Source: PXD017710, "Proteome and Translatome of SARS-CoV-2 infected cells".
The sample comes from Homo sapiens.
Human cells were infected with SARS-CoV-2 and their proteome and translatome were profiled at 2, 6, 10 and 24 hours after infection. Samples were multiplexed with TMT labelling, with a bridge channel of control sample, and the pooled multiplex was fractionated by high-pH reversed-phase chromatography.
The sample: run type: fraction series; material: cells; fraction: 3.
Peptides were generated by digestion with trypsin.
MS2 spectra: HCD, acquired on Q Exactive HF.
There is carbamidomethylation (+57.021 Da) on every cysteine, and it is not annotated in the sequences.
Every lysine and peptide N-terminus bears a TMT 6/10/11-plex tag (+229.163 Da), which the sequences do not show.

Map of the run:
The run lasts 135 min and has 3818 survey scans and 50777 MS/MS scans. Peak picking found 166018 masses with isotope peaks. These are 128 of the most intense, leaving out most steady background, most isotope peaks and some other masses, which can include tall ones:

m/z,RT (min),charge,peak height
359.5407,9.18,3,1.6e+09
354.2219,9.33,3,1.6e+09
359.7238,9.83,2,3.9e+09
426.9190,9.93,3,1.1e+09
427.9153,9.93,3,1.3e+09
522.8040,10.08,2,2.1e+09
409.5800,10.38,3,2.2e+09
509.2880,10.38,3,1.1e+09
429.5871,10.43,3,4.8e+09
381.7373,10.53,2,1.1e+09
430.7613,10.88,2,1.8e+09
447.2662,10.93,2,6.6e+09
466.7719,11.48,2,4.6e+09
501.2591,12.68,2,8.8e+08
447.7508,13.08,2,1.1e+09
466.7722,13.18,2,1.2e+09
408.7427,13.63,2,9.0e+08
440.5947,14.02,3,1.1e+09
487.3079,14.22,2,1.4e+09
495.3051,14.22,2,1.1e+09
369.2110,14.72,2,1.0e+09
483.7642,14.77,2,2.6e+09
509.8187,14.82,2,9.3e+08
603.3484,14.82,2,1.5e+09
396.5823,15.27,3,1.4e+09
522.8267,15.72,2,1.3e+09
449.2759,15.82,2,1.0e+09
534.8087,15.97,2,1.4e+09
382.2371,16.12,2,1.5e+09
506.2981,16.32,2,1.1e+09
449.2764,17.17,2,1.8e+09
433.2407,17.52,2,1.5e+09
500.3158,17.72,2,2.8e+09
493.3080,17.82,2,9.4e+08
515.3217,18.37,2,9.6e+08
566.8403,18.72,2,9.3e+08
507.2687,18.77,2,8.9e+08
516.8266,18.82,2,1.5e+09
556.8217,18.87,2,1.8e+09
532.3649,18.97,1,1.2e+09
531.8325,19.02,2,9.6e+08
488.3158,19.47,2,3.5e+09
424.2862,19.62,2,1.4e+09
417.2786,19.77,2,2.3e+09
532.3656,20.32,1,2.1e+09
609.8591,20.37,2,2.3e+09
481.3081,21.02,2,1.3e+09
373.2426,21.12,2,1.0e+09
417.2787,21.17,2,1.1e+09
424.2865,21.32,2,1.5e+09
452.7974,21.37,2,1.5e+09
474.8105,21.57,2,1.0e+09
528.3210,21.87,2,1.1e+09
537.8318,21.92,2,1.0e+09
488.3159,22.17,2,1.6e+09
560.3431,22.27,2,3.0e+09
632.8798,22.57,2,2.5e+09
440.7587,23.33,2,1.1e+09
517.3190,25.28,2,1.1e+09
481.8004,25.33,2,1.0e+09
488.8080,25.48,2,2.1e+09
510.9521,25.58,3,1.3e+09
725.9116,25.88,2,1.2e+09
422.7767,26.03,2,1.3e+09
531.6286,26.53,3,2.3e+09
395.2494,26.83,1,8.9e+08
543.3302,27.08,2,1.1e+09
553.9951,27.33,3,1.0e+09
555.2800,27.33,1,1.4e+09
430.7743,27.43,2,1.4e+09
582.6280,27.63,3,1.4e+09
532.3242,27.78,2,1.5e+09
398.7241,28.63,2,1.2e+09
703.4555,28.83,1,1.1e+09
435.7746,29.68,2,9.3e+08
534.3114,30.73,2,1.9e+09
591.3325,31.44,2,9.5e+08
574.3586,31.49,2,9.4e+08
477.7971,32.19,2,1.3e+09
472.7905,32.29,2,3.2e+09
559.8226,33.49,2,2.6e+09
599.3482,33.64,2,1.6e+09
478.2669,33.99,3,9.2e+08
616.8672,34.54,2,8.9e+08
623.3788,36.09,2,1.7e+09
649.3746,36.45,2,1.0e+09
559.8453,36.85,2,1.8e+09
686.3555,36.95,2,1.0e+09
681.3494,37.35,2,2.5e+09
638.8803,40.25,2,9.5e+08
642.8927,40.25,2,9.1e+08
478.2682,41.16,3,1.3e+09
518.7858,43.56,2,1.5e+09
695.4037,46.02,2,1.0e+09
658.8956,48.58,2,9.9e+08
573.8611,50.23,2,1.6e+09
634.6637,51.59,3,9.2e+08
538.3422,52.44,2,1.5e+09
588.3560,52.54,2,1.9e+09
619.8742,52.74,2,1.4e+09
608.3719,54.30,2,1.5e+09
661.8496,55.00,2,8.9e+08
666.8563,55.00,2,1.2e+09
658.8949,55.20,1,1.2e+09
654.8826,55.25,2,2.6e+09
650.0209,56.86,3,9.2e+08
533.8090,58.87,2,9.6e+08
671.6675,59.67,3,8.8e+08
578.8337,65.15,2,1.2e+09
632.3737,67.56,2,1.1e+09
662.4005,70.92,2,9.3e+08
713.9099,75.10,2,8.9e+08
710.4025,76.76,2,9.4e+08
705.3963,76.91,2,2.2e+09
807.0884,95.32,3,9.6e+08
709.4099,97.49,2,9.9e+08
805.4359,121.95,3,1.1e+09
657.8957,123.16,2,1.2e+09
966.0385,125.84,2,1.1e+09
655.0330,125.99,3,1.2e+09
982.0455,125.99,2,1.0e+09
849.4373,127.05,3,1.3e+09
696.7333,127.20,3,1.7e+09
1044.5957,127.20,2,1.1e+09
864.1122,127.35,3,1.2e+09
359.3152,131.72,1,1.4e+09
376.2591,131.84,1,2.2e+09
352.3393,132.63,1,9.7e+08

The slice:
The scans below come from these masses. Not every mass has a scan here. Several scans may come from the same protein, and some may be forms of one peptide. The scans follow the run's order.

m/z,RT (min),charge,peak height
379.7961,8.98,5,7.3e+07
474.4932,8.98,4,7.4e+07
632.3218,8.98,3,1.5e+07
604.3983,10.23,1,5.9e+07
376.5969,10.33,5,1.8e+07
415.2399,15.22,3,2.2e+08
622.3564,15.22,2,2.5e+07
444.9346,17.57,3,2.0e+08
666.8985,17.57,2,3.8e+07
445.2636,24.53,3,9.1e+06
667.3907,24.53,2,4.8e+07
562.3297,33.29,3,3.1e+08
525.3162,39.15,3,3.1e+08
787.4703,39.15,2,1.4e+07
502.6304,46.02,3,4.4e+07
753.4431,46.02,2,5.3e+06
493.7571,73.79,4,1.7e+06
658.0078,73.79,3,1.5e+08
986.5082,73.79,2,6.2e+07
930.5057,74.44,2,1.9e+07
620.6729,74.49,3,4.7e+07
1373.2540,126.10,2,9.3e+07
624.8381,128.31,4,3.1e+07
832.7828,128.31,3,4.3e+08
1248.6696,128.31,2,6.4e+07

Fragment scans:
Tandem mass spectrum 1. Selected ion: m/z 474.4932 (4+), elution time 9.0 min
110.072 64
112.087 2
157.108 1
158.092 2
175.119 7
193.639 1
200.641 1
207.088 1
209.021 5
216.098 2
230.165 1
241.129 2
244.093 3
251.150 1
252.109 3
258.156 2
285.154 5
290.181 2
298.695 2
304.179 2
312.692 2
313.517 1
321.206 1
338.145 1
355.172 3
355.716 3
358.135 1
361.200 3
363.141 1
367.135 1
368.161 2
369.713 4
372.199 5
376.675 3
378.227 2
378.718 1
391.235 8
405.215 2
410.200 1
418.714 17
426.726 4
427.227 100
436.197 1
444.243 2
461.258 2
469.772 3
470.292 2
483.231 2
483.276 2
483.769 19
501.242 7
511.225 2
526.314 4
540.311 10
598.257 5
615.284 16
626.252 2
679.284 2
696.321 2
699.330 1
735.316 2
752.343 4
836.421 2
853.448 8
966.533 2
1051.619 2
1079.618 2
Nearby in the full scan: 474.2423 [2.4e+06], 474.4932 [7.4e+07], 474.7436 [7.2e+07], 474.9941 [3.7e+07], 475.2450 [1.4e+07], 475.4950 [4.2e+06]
What each peak is: 175.119 y1, 436.197 y3, 679.284 y5, 193.639 b1++, 312.692 b3++, 369.713 b4++, 853.448 b5, 427.227 b5++, 285.154 b5+++, 966.533 b6, 483.769 b6++, 1079.618 b7, 540.311 b7++, 444.243 b9+++, 157.108 y1-H2O, 158.092 y1-NH3, 258.156 y2-CH4SO, 372.199 y3-CH4SO, 501.242 y4-CH4SO, 615.284 y5-CH4SO, 752.343 y6-CH4SO, 470.292 b2-NH3, 304.179 b3-NH3++, 361.200 b4-NH3++, 836.421 b5-NH3, 418.714 b5-NH3++, 1051.619 a7, 216.098 int(NE-CO), 244.093 int(NE), 251.150 int(IH), 252.109 int(HN), 358.135 int(NEN), 367.135 int(HND), 110.072 Imm-H, 112.087 Imm-R-NH3
Leading candidate: RTHNDIIHNENM(+15.99)R
Estimated probability: 99%

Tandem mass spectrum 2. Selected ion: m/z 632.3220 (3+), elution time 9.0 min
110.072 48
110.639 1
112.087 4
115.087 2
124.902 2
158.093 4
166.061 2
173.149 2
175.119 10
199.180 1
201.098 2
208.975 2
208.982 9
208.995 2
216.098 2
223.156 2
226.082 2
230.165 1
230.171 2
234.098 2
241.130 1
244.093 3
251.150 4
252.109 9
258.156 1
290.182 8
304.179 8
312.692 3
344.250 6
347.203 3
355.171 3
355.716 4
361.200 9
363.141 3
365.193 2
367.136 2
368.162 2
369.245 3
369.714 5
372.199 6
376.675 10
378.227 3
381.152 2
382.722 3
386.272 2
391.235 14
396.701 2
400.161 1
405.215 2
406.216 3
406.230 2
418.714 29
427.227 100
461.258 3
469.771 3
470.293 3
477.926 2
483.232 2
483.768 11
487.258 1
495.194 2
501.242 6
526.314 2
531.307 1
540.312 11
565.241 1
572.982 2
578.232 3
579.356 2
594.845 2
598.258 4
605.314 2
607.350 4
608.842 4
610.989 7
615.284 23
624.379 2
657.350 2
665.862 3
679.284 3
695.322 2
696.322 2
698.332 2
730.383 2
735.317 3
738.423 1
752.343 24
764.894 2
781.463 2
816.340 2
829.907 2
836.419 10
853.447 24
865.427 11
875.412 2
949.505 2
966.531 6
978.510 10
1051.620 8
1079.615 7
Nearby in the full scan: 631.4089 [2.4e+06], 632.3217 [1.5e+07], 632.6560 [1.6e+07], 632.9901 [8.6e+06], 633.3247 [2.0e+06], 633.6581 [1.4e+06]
Same neutral mass as scan 1, at another charge and at about the same time. Recurring here: scan 1's b5, b5++, b6, b6++, b7, b7++, y1 and y5.
What each peak is: 175.119 y1, 565.241 y4, 679.284 y5, 816.340 y6, 386.272 b1, 624.379 b3, 312.692 b3++, 738.423 b4, 369.714 b4++, 853.447 b5, 427.227 b5++, 966.531 b6, 483.768 b6++, 1079.615 b7, 540.312 b7++, 608.842 b8++, 665.862 b9++, 730.383 b10++, 158.093 y1-NH3, 258.156 y2-CH4SO, 372.199 y3-CH4SO, 501.242 y4-CH4SO, 615.284 y5-CH4SO, 752.343 y6-CH4SO, 400.161 y6-NH3++, 865.427 y7-CH4SO, 978.510 y8-CH4SO, 470.293 b2-NH3, 607.350 b3-NH3, 304.179 b3-NH3++, 361.200 b4-NH3++, 836.419 b5-NH3, 418.714 b5-NH3++, 949.505 b6-NH3, 531.307 b7-H2O++, 657.350 b9-NH3++, 1051.620 a7, 610.989 precursor-CH4SO+++, 216.098 int(NE-CO), 223.156 int(IH-CO), 226.082 int(NE-H2O), 244.093 int(NE), 251.150 int(IH), 252.109 int(HN), 363.141 int(HNE-H2O), 365.193 int(IHN), 367.136 int(HND), 381.152 int(HNE), 495.194 int(HNEN), 110.072 Imm-H, 112.087 Imm-R-NH3, 230.171 tag ion
Leading candidate: RTHNDIIHNENM(+15.99)R
Estimated probability: 99%

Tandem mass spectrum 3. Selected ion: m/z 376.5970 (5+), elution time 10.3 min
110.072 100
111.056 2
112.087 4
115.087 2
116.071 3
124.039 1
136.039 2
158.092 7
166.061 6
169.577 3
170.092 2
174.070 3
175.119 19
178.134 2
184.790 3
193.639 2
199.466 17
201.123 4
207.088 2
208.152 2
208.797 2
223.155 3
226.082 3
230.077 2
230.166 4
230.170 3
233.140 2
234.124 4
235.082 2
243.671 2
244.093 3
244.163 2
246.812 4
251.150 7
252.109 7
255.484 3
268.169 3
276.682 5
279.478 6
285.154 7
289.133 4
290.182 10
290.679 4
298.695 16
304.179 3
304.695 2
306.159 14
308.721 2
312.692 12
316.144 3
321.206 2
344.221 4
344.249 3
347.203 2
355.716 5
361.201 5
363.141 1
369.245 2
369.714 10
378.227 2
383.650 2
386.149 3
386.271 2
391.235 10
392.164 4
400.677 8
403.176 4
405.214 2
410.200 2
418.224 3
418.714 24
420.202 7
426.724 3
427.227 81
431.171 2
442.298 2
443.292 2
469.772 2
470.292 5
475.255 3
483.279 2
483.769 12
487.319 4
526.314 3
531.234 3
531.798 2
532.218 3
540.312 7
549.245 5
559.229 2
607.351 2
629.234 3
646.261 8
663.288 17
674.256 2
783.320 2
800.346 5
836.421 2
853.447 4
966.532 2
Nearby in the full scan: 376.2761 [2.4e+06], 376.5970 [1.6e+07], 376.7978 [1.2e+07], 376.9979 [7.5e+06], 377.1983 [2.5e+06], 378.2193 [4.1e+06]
Compared with scan 1, the neutral mass is about 16.00 Da lighter. Recurring here: scan 1's b4++, b5, b5++, b5+++, b6, b6++, b7++ and y1. Moved by the same mass: that scan's y3 to 420.202, y5 to 663.288.
What each peak is: 175.119 y1, 306.159 y2, 420.202 y3, 549.245 y4, 663.288 y5, 800.346 y6, 400.677 y6++, 386.271 b1, 193.639 b1++, 487.319 b2, 244.163 b2++, 312.692 b3++, 208.797 b3+++, 369.714 b4++, 246.812 b4+++, 853.447 b5, 427.227 b5++, 285.154 b5+++, 966.532 b6, 483.769 b6++, 540.312 b7++, 158.092 y1-NH3, 289.133 y2-NH3, 403.176 y3-NH3, 531.234 y4-H2O, 532.218 y4-NH3, 646.261 y5-NH3, 783.320 y6-NH3, 392.164 y6-NH3++, 470.292 b2-NH3, 607.351 b3-NH3, 304.179 b3-NH3++, 361.201 b4-NH3++, 836.421 b5-NH3, 418.224 b5-H2O++, 418.714 b5-NH3++, 475.255 b6-NH3++, 531.798 b7-NH3++, 223.155 int(IH-CO), 226.082 int(NE-H2O), 230.077 int(ND), 244.093 int(NE), 251.150 int(IH), 252.109 int(HN), 110.072 Imm-H, 112.087 Imm-R-NH3, 230.170 tag ion
Leading candidate: RTHNDIIHNENMR
Estimated probability: 99%

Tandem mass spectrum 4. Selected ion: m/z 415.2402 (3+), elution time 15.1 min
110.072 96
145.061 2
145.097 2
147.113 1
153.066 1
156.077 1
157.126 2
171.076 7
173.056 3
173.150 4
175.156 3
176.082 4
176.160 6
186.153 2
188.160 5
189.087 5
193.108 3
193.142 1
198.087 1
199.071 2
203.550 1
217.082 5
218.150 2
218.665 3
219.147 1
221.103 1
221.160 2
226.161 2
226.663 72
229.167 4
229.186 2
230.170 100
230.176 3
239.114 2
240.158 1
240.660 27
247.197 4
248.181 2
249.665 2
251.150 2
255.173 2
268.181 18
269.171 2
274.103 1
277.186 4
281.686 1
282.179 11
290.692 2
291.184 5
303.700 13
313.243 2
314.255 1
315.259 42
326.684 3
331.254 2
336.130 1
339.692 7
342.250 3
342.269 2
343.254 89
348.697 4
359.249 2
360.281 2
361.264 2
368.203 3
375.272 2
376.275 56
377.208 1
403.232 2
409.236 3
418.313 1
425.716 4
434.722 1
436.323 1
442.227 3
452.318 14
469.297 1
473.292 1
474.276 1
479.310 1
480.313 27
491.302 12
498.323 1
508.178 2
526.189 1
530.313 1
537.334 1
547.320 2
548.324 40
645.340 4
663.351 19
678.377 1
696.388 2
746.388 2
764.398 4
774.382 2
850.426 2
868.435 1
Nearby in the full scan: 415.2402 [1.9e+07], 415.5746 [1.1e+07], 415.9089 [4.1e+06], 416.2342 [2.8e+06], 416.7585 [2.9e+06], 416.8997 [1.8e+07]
What each peak is: 376.275 y1, 491.302 y2, 548.324 y3, 663.351 y4, 764.398 y5, 343.254 b1, 480.313 b2, 240.660 b2++, 291.184 b3++, 696.388 b4, 348.697 b4++, 377.208 b5++, 868.435 b6, 434.722 b6++, 359.249 y1-NH3, 473.292 y2-H2O, 474.276 y2-NH3, 530.313 y3-H2O, 645.340 y4-H2O, 746.388 y5-H2O, 442.227 y6-H2O++, 282.179 b3-H2O++, 678.377 b4-H2O, 339.692 b4-H2O++, 368.203 b5-H2O++, 850.426 b6-H2O, 425.716 b6-H2O++, 315.259 a1, 452.318 a2, 409.236 precursor-H2O+++, 145.061 int(DG-CO), 173.056 int(DG), 189.087 int(TD-CO), 199.071 int(TD-H2O), 217.082 int(TD), 221.103 int(HT-H2O), 239.114 int(HT), 274.103 int(TDG), 110.072 Imm-H, 230.170 tag ion
Leading candidate: LHTDGDK
Estimated probability: 99%

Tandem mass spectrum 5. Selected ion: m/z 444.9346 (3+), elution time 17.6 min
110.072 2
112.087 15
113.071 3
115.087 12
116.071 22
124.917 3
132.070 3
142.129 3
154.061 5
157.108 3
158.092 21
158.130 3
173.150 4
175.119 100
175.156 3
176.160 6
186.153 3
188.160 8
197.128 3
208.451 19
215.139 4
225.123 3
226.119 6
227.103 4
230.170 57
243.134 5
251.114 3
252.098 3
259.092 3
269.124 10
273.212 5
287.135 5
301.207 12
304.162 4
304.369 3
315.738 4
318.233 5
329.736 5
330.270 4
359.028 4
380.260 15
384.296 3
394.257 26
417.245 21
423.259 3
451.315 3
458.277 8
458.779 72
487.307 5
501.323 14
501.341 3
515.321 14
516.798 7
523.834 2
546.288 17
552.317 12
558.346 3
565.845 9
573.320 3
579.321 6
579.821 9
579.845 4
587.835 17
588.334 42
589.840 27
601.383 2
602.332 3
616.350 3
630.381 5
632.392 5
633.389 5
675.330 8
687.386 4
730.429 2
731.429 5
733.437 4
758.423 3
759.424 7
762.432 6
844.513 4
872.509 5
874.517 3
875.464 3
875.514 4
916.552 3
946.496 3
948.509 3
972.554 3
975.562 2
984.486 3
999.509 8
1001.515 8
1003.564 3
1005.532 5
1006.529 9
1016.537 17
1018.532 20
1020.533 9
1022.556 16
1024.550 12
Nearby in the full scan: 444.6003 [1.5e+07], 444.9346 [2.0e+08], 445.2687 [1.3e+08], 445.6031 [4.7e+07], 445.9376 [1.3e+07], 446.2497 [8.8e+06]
What each peak is: 175.119 y1, 304.162 y2, 417.245 y3, 546.288 y4, 675.330 y5, 516.798 y6++, 301.207 b1, 329.736 b2++, 394.257 b3++, 916.552 b4, 458.779 b4++, 515.321 b5++, 579.845 b6++, 157.108 y1-H2O, 158.092 y1-NH3, 287.135 y2-NH3, 273.212 a1, 616.350 int(KEE), 112.087 Imm-R-NH3, 230.170 tag ion
Leading candidate: AKEELER
Estimated probability: 99%

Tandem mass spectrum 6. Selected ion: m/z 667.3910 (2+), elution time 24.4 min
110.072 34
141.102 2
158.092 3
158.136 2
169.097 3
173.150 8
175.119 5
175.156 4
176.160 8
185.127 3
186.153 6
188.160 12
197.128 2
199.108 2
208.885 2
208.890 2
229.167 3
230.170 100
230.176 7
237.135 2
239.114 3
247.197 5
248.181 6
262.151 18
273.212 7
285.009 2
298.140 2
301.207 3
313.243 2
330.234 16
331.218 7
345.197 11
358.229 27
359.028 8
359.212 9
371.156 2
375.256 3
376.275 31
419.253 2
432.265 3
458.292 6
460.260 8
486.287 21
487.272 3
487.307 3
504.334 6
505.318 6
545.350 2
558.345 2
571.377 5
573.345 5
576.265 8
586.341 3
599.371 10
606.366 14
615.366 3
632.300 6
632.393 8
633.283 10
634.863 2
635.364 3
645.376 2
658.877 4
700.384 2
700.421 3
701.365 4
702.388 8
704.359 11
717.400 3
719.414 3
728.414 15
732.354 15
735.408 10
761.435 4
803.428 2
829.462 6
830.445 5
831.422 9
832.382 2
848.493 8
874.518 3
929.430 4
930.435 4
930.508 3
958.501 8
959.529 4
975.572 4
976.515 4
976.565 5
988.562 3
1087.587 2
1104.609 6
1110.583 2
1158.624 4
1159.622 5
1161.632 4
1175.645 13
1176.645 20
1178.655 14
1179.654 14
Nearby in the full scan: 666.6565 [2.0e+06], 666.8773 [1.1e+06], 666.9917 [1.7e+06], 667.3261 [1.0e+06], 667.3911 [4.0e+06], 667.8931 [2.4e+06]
What each peak is: 376.275 y1, 505.318 y2, 606.366 y3, 735.408 y4, 848.493 y5, 358.229 b1, 486.287 b2, 599.371 b3, 728.414 b4, 829.462 b5, 958.501 b6, 487.307 y2-H2O, 717.400 y4-H2O, 959.529 y6-NH3, 330.234 a1, 458.292 a2, 571.377 a3, 700.421 a4, 930.508 a6, 658.877 precursor-NH3++, 230.170 tag ion
Leading candidate: QQLETEK
Estimated probability: 98%

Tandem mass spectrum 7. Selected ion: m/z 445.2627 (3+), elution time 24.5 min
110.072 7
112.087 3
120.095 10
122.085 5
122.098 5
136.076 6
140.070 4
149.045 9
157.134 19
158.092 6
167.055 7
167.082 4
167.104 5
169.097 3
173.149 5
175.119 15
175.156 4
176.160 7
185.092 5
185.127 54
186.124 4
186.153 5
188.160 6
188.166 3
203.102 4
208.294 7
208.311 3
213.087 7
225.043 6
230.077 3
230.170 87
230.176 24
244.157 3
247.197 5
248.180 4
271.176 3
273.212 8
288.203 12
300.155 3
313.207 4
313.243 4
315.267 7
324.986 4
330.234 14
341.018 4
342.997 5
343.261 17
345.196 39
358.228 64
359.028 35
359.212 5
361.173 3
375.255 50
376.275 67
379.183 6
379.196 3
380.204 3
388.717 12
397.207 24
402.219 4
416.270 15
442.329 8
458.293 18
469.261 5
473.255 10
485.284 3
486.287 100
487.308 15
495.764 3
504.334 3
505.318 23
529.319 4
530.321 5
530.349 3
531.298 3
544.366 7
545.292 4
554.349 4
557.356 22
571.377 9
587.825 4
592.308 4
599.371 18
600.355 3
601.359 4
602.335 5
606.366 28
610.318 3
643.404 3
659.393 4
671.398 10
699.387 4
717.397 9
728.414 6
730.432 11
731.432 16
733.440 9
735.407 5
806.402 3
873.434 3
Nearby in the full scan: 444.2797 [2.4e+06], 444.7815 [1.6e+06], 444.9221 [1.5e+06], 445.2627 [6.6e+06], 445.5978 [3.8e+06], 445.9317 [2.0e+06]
The same neutral mass as scan 6, at another charge and at about the same time. The peaks in common include that scan's b1, b2, b3, b4, y1, y2, y3 and y4.
What each peak is: 376.275 y1, 505.318 y2, 606.366 y3, 735.407 y4, 358.228 b1, 486.287 b2, 599.371 b3, 728.414 b4, 487.308 y2-H2O, 244.157 y2-H2O++, 717.397 y4-H2O, 469.261 b2-NH3, 330.234 a1, 458.293 a2, 571.377 a3, 230.170 tag ion
Leading candidate: QQLETEK
Estimated probability: 99%

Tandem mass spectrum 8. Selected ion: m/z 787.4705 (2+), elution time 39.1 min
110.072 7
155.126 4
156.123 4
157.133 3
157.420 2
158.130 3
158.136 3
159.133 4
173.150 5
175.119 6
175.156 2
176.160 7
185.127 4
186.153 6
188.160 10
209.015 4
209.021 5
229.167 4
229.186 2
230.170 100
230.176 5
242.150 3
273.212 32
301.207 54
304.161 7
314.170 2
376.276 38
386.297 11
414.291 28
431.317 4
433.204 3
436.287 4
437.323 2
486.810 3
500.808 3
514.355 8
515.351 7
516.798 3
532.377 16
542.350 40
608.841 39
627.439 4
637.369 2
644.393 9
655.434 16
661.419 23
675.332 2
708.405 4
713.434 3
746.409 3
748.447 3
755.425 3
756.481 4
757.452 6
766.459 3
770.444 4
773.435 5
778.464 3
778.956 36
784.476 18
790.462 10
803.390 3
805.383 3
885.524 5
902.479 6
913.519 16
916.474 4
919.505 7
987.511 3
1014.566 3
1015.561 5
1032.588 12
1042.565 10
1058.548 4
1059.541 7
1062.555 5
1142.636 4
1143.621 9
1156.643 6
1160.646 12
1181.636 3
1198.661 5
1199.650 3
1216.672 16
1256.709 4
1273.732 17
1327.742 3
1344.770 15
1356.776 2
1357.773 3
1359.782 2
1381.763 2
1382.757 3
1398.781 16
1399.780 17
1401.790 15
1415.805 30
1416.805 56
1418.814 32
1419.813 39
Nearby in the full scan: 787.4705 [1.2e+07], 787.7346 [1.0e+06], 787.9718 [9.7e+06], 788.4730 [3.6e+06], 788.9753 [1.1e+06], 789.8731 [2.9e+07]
What each peak is: 376.276 y1, 532.377 y2, 661.419 y3, 790.462 y4, 919.505 y5, 1032.588 y6, 516.798 y6++, 1160.646 y7, 1273.732 y8, 637.369 y8++, 301.207 b1, 414.291 b2, 542.350 b3, 655.434 b4, 784.476 b5, 913.519 b6, 1042.565 b7, 1198.661 b8, 515.351 y2-NH3, 644.393 y3-NH3, 773.435 y4-NH3, 902.479 y5-NH3, 1015.561 y6-NH3, 1142.636 y7-H2O, 1143.621 y7-NH3, 1256.709 y8-NH3, 766.459 b5-H2O, 1181.636 b8-NH3, 273.212 a1, 386.297 a2, 514.355 a3, 627.439 a4, 756.481 a5, 885.524 a6, 1014.566 a7, 778.464 precursor-H2O++, 778.956 precursor-NH3++, 242.150 int(LQ), 230.170 tag ion
Leading candidate: ALQLEEERK
Estimated probability: 99%

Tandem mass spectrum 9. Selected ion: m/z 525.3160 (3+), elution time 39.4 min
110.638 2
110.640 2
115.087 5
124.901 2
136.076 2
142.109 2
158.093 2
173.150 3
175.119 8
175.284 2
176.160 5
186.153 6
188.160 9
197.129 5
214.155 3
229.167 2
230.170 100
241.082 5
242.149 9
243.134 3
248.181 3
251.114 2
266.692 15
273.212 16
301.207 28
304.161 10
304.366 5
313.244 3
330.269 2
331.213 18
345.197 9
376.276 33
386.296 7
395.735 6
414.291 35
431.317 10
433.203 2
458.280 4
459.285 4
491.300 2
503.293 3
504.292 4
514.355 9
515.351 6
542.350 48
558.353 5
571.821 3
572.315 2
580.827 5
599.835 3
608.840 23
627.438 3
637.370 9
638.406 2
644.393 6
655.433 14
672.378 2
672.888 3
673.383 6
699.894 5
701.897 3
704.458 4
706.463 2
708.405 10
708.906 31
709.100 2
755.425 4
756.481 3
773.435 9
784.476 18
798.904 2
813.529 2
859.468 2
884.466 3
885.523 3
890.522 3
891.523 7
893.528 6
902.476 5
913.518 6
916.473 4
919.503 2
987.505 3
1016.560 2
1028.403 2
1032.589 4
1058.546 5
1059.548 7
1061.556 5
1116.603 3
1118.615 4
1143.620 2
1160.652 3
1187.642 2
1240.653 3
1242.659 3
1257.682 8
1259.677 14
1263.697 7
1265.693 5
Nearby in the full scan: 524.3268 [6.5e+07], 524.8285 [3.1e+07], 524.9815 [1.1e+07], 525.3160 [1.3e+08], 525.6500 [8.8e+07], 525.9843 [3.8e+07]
The same neutral mass as scan 8, at another charge and at about the same time. Recurring here: scan 8's b4, b5, b6, y1, y5, y6, y7 and y8++.
What each peak is: 376.276 y1, 266.692 y2++, 331.213 y3++, 395.735 y4++, 919.503 y5, 1032.589 y6, 1160.652 y7, 580.827 y7++, 637.370 y8++, 301.207 b1, 414.291 b2, 542.350 b3, 655.433 b4, 784.476 b5, 913.518 b6, 599.835 b8++, 515.351 y2-NH3, 644.393 y3-NH3, 773.435 y4-NH3, 902.476 y5-NH3, 1143.620 y7-NH3, 571.821 y7-H2O++, 572.315 y7-NH3++, 638.406 b4-NH3, 273.212 a1, 386.296 a2, 514.355 a3, 627.438 a4, 756.481 a5, 885.523 a6, 214.155 int(LQ-CO), 242.149 int(LQ), 243.134 int(LE), 230.170 tag ion
Leading candidate: ALQLEEERK
Estimated probability: 99%

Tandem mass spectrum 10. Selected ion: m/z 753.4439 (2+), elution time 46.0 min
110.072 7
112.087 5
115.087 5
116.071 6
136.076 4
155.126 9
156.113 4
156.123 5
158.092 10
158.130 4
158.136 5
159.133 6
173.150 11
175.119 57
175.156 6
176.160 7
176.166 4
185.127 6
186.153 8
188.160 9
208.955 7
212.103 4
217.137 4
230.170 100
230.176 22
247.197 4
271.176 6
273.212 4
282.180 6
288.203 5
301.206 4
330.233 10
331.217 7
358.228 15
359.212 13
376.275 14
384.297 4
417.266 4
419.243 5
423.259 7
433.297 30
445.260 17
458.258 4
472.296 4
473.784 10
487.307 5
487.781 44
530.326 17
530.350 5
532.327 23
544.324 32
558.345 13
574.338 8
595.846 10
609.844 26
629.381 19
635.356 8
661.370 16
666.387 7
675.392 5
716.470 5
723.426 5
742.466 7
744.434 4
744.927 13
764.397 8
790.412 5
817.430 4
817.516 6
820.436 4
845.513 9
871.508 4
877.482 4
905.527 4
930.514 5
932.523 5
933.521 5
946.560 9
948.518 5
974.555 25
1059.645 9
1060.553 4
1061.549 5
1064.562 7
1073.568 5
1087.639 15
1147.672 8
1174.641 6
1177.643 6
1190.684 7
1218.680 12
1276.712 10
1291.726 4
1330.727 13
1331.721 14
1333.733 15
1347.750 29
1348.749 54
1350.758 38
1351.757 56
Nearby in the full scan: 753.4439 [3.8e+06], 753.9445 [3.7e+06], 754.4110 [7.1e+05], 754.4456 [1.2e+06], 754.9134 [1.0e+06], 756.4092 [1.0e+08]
What each peak is: 175.119 y1, 288.203 y2, 419.243 y3, 532.327 y4, 661.370 y5, 790.412 y6, 1147.672 y7, 574.338 y7++, 359.212 b1, 716.470 b2, 845.513 b3, 974.555 b4, 487.781 b4++, 1087.639 b5, 544.324 b5++, 1218.680 b6, 609.844 b6++, 666.387 b7++, 158.092 y1-NH3, 271.176 y2-NH3, 331.217 a1, 817.516 a3, 946.560 a4, 1059.645 a5, 1190.684 a6, 744.434 precursor-H2O++, 744.927 precursor-NH3++, 112.087 Imm-R-NH3, 230.170 tag ion
Leading candidate: EKEELMLR
Estimated probability: 99%

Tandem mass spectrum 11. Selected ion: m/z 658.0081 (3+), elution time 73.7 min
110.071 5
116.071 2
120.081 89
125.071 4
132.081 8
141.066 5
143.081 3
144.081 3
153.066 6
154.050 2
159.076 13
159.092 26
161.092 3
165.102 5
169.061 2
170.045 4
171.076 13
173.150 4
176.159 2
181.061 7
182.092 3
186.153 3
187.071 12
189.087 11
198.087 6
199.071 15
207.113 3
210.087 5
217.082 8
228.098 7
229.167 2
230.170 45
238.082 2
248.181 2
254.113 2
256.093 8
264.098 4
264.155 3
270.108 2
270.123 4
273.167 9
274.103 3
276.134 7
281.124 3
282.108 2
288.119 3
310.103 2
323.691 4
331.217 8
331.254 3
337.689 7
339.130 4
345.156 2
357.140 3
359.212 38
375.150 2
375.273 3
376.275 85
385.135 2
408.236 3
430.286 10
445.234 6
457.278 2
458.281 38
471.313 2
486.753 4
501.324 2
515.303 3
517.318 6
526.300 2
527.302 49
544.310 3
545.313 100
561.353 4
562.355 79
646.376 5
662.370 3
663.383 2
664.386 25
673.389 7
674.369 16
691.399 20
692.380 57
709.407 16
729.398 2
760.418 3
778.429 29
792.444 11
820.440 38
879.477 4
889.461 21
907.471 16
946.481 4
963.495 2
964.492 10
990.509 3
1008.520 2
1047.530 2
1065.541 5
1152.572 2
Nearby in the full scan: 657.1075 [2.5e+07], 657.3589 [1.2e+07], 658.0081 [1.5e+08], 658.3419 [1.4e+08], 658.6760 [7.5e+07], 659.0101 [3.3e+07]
What each peak is: 376.275 y1, 562.355 y2, 691.399 y3, 778.429 y4, 964.492 y6, 1152.572 y8, 359.212 b1, 458.281 b2, 545.313 b3, 692.380 b4, 820.440 b5, 907.471 b6, 1008.520 b7, 1065.541 b8, 273.167 y2-NH3++, 673.389 y3-H2O, 337.689 y3-NH3++, 760.418 y4-H2O, 445.234 y5-H2O++, 946.481 y6-H2O, 527.302 b3-H2O, 674.369 b4-H2O, 889.461 b6-H2O, 990.509 b7-H2O, 1047.530 b8-H2O, 331.217 a1, 430.286 a2, 517.318 a3, 664.386 a4, 792.444 a5, 879.477 a6, 141.066 int(TG-H2O), 159.076 int(TG), 161.092 int(ST-CO), 169.061 int(GE-H2O), 171.076 int(ST-H2O), 187.071 int(GE), 189.087 int(ST), 199.071 int(ES-H2O), 217.082 int(ES), 256.093 int(GES-H2O), 270.108 int(TGE-H2O), 274.103 int(GES), 276.134 int(FQ), 288.119 int(TGE), 375.150 int(STGE), 120.081 Imm-F, 159.092 Imm-W, 230.170 tag ion
Leading candidate: EVSFQSTGESEWK
Estimated probability: 99%

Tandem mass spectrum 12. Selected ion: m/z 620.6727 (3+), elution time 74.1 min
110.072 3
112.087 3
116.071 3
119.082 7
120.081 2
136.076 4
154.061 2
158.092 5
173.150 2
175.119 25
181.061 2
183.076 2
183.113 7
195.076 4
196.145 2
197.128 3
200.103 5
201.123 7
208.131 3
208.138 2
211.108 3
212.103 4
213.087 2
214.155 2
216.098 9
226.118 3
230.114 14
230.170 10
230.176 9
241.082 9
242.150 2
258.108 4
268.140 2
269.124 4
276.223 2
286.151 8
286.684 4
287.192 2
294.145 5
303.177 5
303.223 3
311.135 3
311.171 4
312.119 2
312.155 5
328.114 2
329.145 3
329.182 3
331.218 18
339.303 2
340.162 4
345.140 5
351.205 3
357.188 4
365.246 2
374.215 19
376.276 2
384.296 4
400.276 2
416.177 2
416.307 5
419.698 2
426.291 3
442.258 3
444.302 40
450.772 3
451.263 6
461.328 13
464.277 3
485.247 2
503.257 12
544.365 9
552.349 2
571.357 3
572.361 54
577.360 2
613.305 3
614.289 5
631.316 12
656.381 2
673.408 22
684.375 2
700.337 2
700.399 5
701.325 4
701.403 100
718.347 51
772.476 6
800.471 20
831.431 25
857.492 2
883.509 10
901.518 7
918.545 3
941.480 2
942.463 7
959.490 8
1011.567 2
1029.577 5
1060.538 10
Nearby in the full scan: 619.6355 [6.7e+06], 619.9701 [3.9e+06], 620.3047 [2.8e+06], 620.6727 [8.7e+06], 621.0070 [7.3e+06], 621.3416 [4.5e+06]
What each peak is: 175.119 y1, 303.177 y2, 374.215 y3, 503.257 y4, 631.316 y5, 718.347 y6, 831.431 y7, 959.490 y8, 1060.538 y9, 331.218 b1, 444.302 b2, 572.361 b3, 701.403 b4, 800.471 b5, 901.518 b6, 1029.577 b7, 158.092 y1-NH3, 286.151 y2-NH3, 357.188 y3-NH3, 485.247 y4-H2O, 613.305 y5-H2O, 614.289 y5-NH3, 700.337 y6-H2O, 701.325 y6-NH3, 941.480 y8-H2O, 942.463 y8-NH3, 426.291 b2-H2O, 684.375 b4-NH3, 883.509 b6-H2O, 1011.567 b7-H2O, 303.223 a1, 416.307 a2, 544.365 a3, 673.408 a4, 772.476 a5, 183.113 int(VT-H2O), 200.103 int(AQ), 201.123 int(VT), 212.103 int(TQ-H2O), 214.155 int(LQ-CO), 216.098 int(SQ), 230.114 int(TQ), 242.150 int(LQ), 258.108 int(QE), 311.135 int(QEA-H2O), 311.171 int(VTQ-H2O), 329.145 int(QEA), 329.182 int(VTQ), 345.140 int(SQE), 416.177 int(SQEA), 112.087 Imm-R-NH3, 230.170 tag ion
Leading candidate: TLQEVTQLSQEAQR
Estimated probability: 99%

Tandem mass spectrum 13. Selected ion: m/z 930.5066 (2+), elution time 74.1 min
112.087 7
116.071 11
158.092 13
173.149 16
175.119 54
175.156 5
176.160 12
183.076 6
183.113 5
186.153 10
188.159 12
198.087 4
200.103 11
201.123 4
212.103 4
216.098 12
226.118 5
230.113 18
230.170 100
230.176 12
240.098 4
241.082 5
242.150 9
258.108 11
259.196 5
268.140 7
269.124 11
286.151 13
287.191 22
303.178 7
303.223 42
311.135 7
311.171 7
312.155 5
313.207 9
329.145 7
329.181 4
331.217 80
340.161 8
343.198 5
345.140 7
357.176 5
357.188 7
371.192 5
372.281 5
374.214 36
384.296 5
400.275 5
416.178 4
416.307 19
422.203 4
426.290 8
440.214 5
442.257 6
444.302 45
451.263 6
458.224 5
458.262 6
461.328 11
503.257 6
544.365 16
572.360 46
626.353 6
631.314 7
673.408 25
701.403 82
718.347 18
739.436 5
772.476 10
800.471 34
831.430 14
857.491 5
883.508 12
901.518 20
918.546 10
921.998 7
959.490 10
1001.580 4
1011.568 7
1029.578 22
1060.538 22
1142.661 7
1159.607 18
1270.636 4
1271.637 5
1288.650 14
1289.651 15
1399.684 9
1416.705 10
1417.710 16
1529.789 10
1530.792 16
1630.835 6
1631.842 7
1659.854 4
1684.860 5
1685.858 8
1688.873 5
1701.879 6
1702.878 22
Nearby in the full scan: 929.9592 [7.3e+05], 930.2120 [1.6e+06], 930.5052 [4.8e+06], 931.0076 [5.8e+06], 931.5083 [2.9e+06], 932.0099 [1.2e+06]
The same neutral mass as scan 12, at another charge and at about the same time. Recurring here: scan 12's y2, y3, y4, y5, y6, y7, y8 and y9.
What each peak is: 175.119 y1, 303.178 y2, 374.214 y3, 503.257 y4, 631.314 y5, 718.347 y6, 831.430 y7, 959.490 y8, 1060.538 y9, 1159.607 y10, 1288.650 y11, 1416.705 y12, 1529.789 y13, 331.217 b1, 444.302 b2, 572.360 b3, 701.403 b4, 800.471 b5, 901.518 b6, 1029.578 b7, 1142.661 b8, 158.092 y1-NH3, 286.151 y2-NH3, 357.188 y3-NH3, 1270.636 y11-H2O, 1399.684 y12-NH3, 426.290 b2-H2O, 883.508 b6-H2O, 1011.568 b7-H2O, 303.223 a1, 416.307 a2, 544.365 a3, 673.408 a4, 772.476 a5, 1001.580 a7, 921.998 precursor-NH3++, 183.113 int(VT-H2O), 198.087 int(SQ-H2O), 200.103 int(AQ), 201.123 int(VT), 212.103 int(TQ-H2O), 216.098 int(SQ), 230.113 int(TQ), 240.098 int(QE-H2O), 242.150 int(LQ), 258.108 int(QE), 311.135 int(QEA-H2O), 311.171 int(VTQ-H2O), 329.145 int(QEA), 329.181 int(VTQ), 343.198 int(TQL), 345.140 int(SQE), 357.176 int(QEV), 371.192 int(LQE), 416.178 int(SQEA), 458.224 int(QEVT), 112.087 Imm-R-NH3, 230.170 tag ion, 1271.637 y11-H2O 13C, 1289.651 y11 13C, 1417.710 y12 13C, 1530.792 y13 13C
Leading candidate: TLQEVTQLSQEAQR
Estimated probability: 99%

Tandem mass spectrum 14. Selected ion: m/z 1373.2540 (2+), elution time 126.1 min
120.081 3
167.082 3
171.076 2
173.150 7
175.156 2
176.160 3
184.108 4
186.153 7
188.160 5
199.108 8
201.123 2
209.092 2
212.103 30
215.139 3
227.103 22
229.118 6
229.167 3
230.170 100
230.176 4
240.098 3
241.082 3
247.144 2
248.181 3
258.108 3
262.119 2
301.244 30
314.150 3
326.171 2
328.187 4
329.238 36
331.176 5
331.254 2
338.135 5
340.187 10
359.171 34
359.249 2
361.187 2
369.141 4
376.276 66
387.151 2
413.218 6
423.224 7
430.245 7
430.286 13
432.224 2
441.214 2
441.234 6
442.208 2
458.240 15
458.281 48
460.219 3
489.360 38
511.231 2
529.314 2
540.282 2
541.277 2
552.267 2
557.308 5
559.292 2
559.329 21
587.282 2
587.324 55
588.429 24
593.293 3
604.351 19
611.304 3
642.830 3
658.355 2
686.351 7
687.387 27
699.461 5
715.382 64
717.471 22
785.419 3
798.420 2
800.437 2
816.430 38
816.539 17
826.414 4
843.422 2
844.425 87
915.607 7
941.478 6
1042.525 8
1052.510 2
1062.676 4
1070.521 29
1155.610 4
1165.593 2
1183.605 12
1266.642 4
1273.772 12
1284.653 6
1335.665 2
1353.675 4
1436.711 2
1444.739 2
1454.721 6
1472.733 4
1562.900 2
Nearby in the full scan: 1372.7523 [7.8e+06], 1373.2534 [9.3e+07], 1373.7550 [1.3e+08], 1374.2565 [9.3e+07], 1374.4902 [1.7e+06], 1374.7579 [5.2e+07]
What each peak is: 376.276 y1, 489.360 y2, 588.429 y3, 717.471 y4, 816.539 y5, 915.607 y6, 1062.676 y7, 1273.772 y9, 1562.900 y12, 329.238 b1, 458.281 b2, 587.324 b3, 715.382 b4, 844.425 b5, 941.478 b6, 1070.521 b7, 1183.605 b8, 1284.653 b9, 1472.733 b11, 359.249 y1-NH3, 699.461 y4-H2O, 826.414 b5-H2O, 1052.510 b7-H2O, 1165.593 b8-H2O, 1266.642 b9-H2O, 1353.675 b10-H2O, 1454.721 b11-H2O, 301.244 a1, 430.286 a2, 559.329 a3, 687.387 a4, 816.430 a5, 1042.525 a7, 1155.610 a8, 1444.739 a11, 184.108 int(PN-CO), 199.108 int(TP), 201.123 int(VE-CO), 209.092 int(EP-H2O), 212.103 int(PN), 215.139 int(LT), 227.103 int(EP), 229.118 int(VE), 240.098 int(EQ-H2O), 247.144 int(FV), 258.108 int(EQ), 262.119 int(NF), 328.187 int(VVE), 340.187 int(PEL), 359.171 int(PNF), 361.187 int(NFV), 369.141 int(EEQ-H2O), 387.151 int(EEQ), 441.234 int(PELT), 458.240 int(PNFV), 460.219 int(TPNF), 557.308 int(PNFVV), 686.351 int(PNFVVE), 120.081 Imm-F, 230.170 tag ion
Leading candidate: VEEQEPELTSTPNFVVEVIK
Estimated probability: 99%

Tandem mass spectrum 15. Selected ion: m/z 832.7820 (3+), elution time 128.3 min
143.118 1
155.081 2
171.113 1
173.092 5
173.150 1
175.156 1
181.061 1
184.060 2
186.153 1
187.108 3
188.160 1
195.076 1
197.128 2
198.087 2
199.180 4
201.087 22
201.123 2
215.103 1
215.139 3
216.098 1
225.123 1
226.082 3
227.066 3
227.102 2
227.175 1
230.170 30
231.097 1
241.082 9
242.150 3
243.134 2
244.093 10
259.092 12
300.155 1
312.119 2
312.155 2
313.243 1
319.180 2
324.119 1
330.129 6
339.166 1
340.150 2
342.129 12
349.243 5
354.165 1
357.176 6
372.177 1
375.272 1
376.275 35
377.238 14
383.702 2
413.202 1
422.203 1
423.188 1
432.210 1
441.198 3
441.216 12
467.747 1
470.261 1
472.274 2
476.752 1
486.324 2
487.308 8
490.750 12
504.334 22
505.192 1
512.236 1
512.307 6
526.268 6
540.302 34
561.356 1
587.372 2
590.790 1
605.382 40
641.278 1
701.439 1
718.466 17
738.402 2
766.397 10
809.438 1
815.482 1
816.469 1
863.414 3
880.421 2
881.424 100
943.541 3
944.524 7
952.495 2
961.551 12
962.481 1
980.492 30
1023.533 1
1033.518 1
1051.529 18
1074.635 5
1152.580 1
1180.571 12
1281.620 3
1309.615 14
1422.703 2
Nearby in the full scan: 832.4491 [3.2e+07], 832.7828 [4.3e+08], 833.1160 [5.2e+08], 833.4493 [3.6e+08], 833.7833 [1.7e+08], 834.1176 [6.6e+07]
What each peak is: 376.275 y1, 504.334 y2, 605.382 y3, 718.466 y4, 961.551 y6, 1074.635 y7, 377.238 b1, 540.302 b2, 766.397 b4, 881.424 b5, 980.492 b6, 1051.529 b7, 1180.571 b8, 1309.615 b9, 1422.703 b10, 486.324 y2-H2O, 487.308 y2-NH3, 587.372 y3-H2O, 701.439 y4-NH3, 815.482 y5-H2O, 816.469 y5-NH3, 943.541 y6-H2O, 944.524 y6-NH3, 472.274 y6-H2O++, 863.414 b5-H2O, 962.481 b6-H2O, 1033.518 b7-H2O, 349.243 a1, 512.307 a2, 738.402 a4, 952.495 a6, 1023.533 a7, 1152.580 a8, 1281.620 a9, 143.118 int(VA-CO), 171.113 int(VA), 173.092 int(AE-CO), 187.108 int(DV-CO), 197.128 int(IT-H2O), 199.180 int(LI-CO), 201.087 int(AE), 215.103 int(DV), 215.139 int(IT), 216.098 int(QD-CO), 225.123 int(EL-H2O), 227.102 int(PE), 227.175 int(LI), 231.097 int(EE-CO), 241.082 int(EE-H2O), 242.150 int(IQ), 243.134 int(EL), 244.093 int(QD), 259.092 int(EE), 300.155 int(VAE), 312.119 int(AEE-H2O), 324.119 int(PED-H2O), 330.129 int(AEE), 342.129 int(PED), 354.165 int(EEL-H2O), 357.176 int(IQD), 372.177 int(EEL), 441.198 int(PEDV), 470.261 int(LIQD), 505.192 int(YPED), 512.236 int(PEDVA), 641.278 int(PEDVAE), 230.170 tag ion
Leading candidate: FYPEDVAEELIQDITQK
Estimated probability: 99%

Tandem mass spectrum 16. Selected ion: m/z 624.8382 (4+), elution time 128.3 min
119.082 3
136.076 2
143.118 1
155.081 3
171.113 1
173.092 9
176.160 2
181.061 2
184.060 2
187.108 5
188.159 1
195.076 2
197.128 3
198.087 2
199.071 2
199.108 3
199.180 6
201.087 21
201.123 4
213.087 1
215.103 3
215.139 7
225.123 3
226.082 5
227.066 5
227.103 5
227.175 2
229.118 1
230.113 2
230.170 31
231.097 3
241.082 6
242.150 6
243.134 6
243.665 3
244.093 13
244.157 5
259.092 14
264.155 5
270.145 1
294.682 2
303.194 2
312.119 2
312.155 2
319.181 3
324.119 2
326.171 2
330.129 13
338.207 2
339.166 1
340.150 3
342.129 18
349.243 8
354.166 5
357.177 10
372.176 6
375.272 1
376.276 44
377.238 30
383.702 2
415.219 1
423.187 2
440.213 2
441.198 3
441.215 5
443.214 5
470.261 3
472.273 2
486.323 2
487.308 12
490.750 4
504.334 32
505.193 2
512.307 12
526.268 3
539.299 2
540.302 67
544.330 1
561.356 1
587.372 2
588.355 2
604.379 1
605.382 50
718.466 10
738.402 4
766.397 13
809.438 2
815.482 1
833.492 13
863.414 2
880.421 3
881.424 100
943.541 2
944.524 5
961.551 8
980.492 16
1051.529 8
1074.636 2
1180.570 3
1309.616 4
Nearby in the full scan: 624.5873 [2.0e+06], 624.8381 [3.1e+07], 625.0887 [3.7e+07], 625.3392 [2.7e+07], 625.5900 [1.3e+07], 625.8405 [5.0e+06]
The same neutral mass as scan 15, at another charge and at about the same time. The peaks in common include that scan's b8, b9, y1, y2, y3, y4, y6 and y7.
What each peak is: 376.276 y1, 504.334 y2, 605.382 y3, 303.194 y3++, 718.466 y4, 833.492 y5, 961.551 y6, 1074.636 y7, 377.238 b1, 540.302 b2, 766.397 b4, 881.424 b5, 980.492 b6, 1051.529 b7, 1180.570 b8, 1309.616 b9, 486.323 y2-H2O, 487.308 y2-NH3, 244.157 y2-NH3++, 587.372 y3-H2O, 588.355 y3-NH3, 294.682 y3-NH3++, 815.482 y5-H2O, 943.541 y6-H2O, 944.524 y6-NH3, 472.273 y6-H2O++, 863.414 b5-H2O, 349.243 a1, 512.307 a2, 738.402 a4, 143.118 int(VA-CO), 171.113 int(VA), 173.092 int(AE-CO), 187.108 int(DV-CO), 197.128 int(IT-H2O), 199.108 int(PE-CO), 199.180 int(LI-CO), 201.087 int(AE), 201.123 int(DI-CO), 215.103 int(DV), 215.139 int(IT), 225.123 int(EL-H2O), 227.103 int(PE), 227.175 int(LI), 229.118 int(DI), 230.113 int(TQ), 231.097 int(EE-CO), 241.082 int(EE-H2O), 242.150 int(IQ), 243.134 int(EL), 244.093 int(QD), 259.092 int(EE), 312.119 int(AEE-H2O), 324.119 int(PED-H2O), 330.129 int(AEE), 342.129 int(PED), 354.166 int(EEL-H2O), 357.177 int(IQD), 372.176 int(EEL), 441.198 int(PEDV), 443.214 int(AEEL), 470.261 int(LIQD), 505.193 int(YPED), 136.076 Imm-Y, 230.170 tag ion
Leading candidate: FYPEDVAEELIQDITQK
Estimated probability: 99%

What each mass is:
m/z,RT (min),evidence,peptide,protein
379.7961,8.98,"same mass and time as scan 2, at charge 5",RTHNDIIHNENM(+15.99)R,EZR
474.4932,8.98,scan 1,RTHNDIIHNENM(+15.99)R,EZR
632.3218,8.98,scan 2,RTHNDIIHNENM(+15.99)R,EZR
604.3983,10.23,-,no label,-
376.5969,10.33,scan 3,RTHNDIIHNENMR,EZR
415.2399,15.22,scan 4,LHTDGDK,C1QBP
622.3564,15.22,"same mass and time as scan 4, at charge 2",LHTDGDK,C1QBP
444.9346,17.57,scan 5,AKEELER,EZR (or a close relative)
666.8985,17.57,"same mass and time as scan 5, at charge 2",AKEELER,EZR (or a close relative)
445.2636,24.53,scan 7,QQLETEK,EZR
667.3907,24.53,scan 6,QQLETEK,EZR
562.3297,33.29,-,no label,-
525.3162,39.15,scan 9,ALQLEEERK,EZR
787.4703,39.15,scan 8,ALQLEEERK,EZR
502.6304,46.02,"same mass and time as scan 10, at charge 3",EKEELMLR,EZR
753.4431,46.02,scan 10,EKEELMLR,EZR
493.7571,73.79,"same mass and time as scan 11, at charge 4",EVSFQSTGESEWK,C1QBP
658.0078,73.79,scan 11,EVSFQSTGESEWK,C1QBP
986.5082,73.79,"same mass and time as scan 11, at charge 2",EVSFQSTGESEWK,C1QBP
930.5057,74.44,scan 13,TLQEVTQLSQEAQR,HADHA
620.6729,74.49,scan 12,TLQEVTQLSQEAQR,HADHA
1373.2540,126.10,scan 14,VEEQEPELTSTPNFVVEVIK,C1QBP
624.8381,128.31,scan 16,FYPEDVAEELIQDITQK,EZR
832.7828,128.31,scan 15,FYPEDVAEELIQDITQK,EZR
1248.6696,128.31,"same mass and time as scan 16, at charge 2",FYPEDVAEELIQDITQK,EZR

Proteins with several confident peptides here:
- Scans 1, 2, 3, 5, 6, 7, 8, 9, 10, 15 and 16: 6 peptides of Ezrin (EZR, P15311). These scans cover residues 84-100, 321-327, 343-350, 372-380, 399-405 and 547-559 of its 586 residues. 1 of the peptides could also come from a close relative.
- Scans 4, 11 and 14: 3 peptides of Complement component 1 Q subcomponent-binding protein, mitochondrial (C1QBP, Q07021). These scans cover residues 74-80, 155-174 and 208-220 of its 282 residues.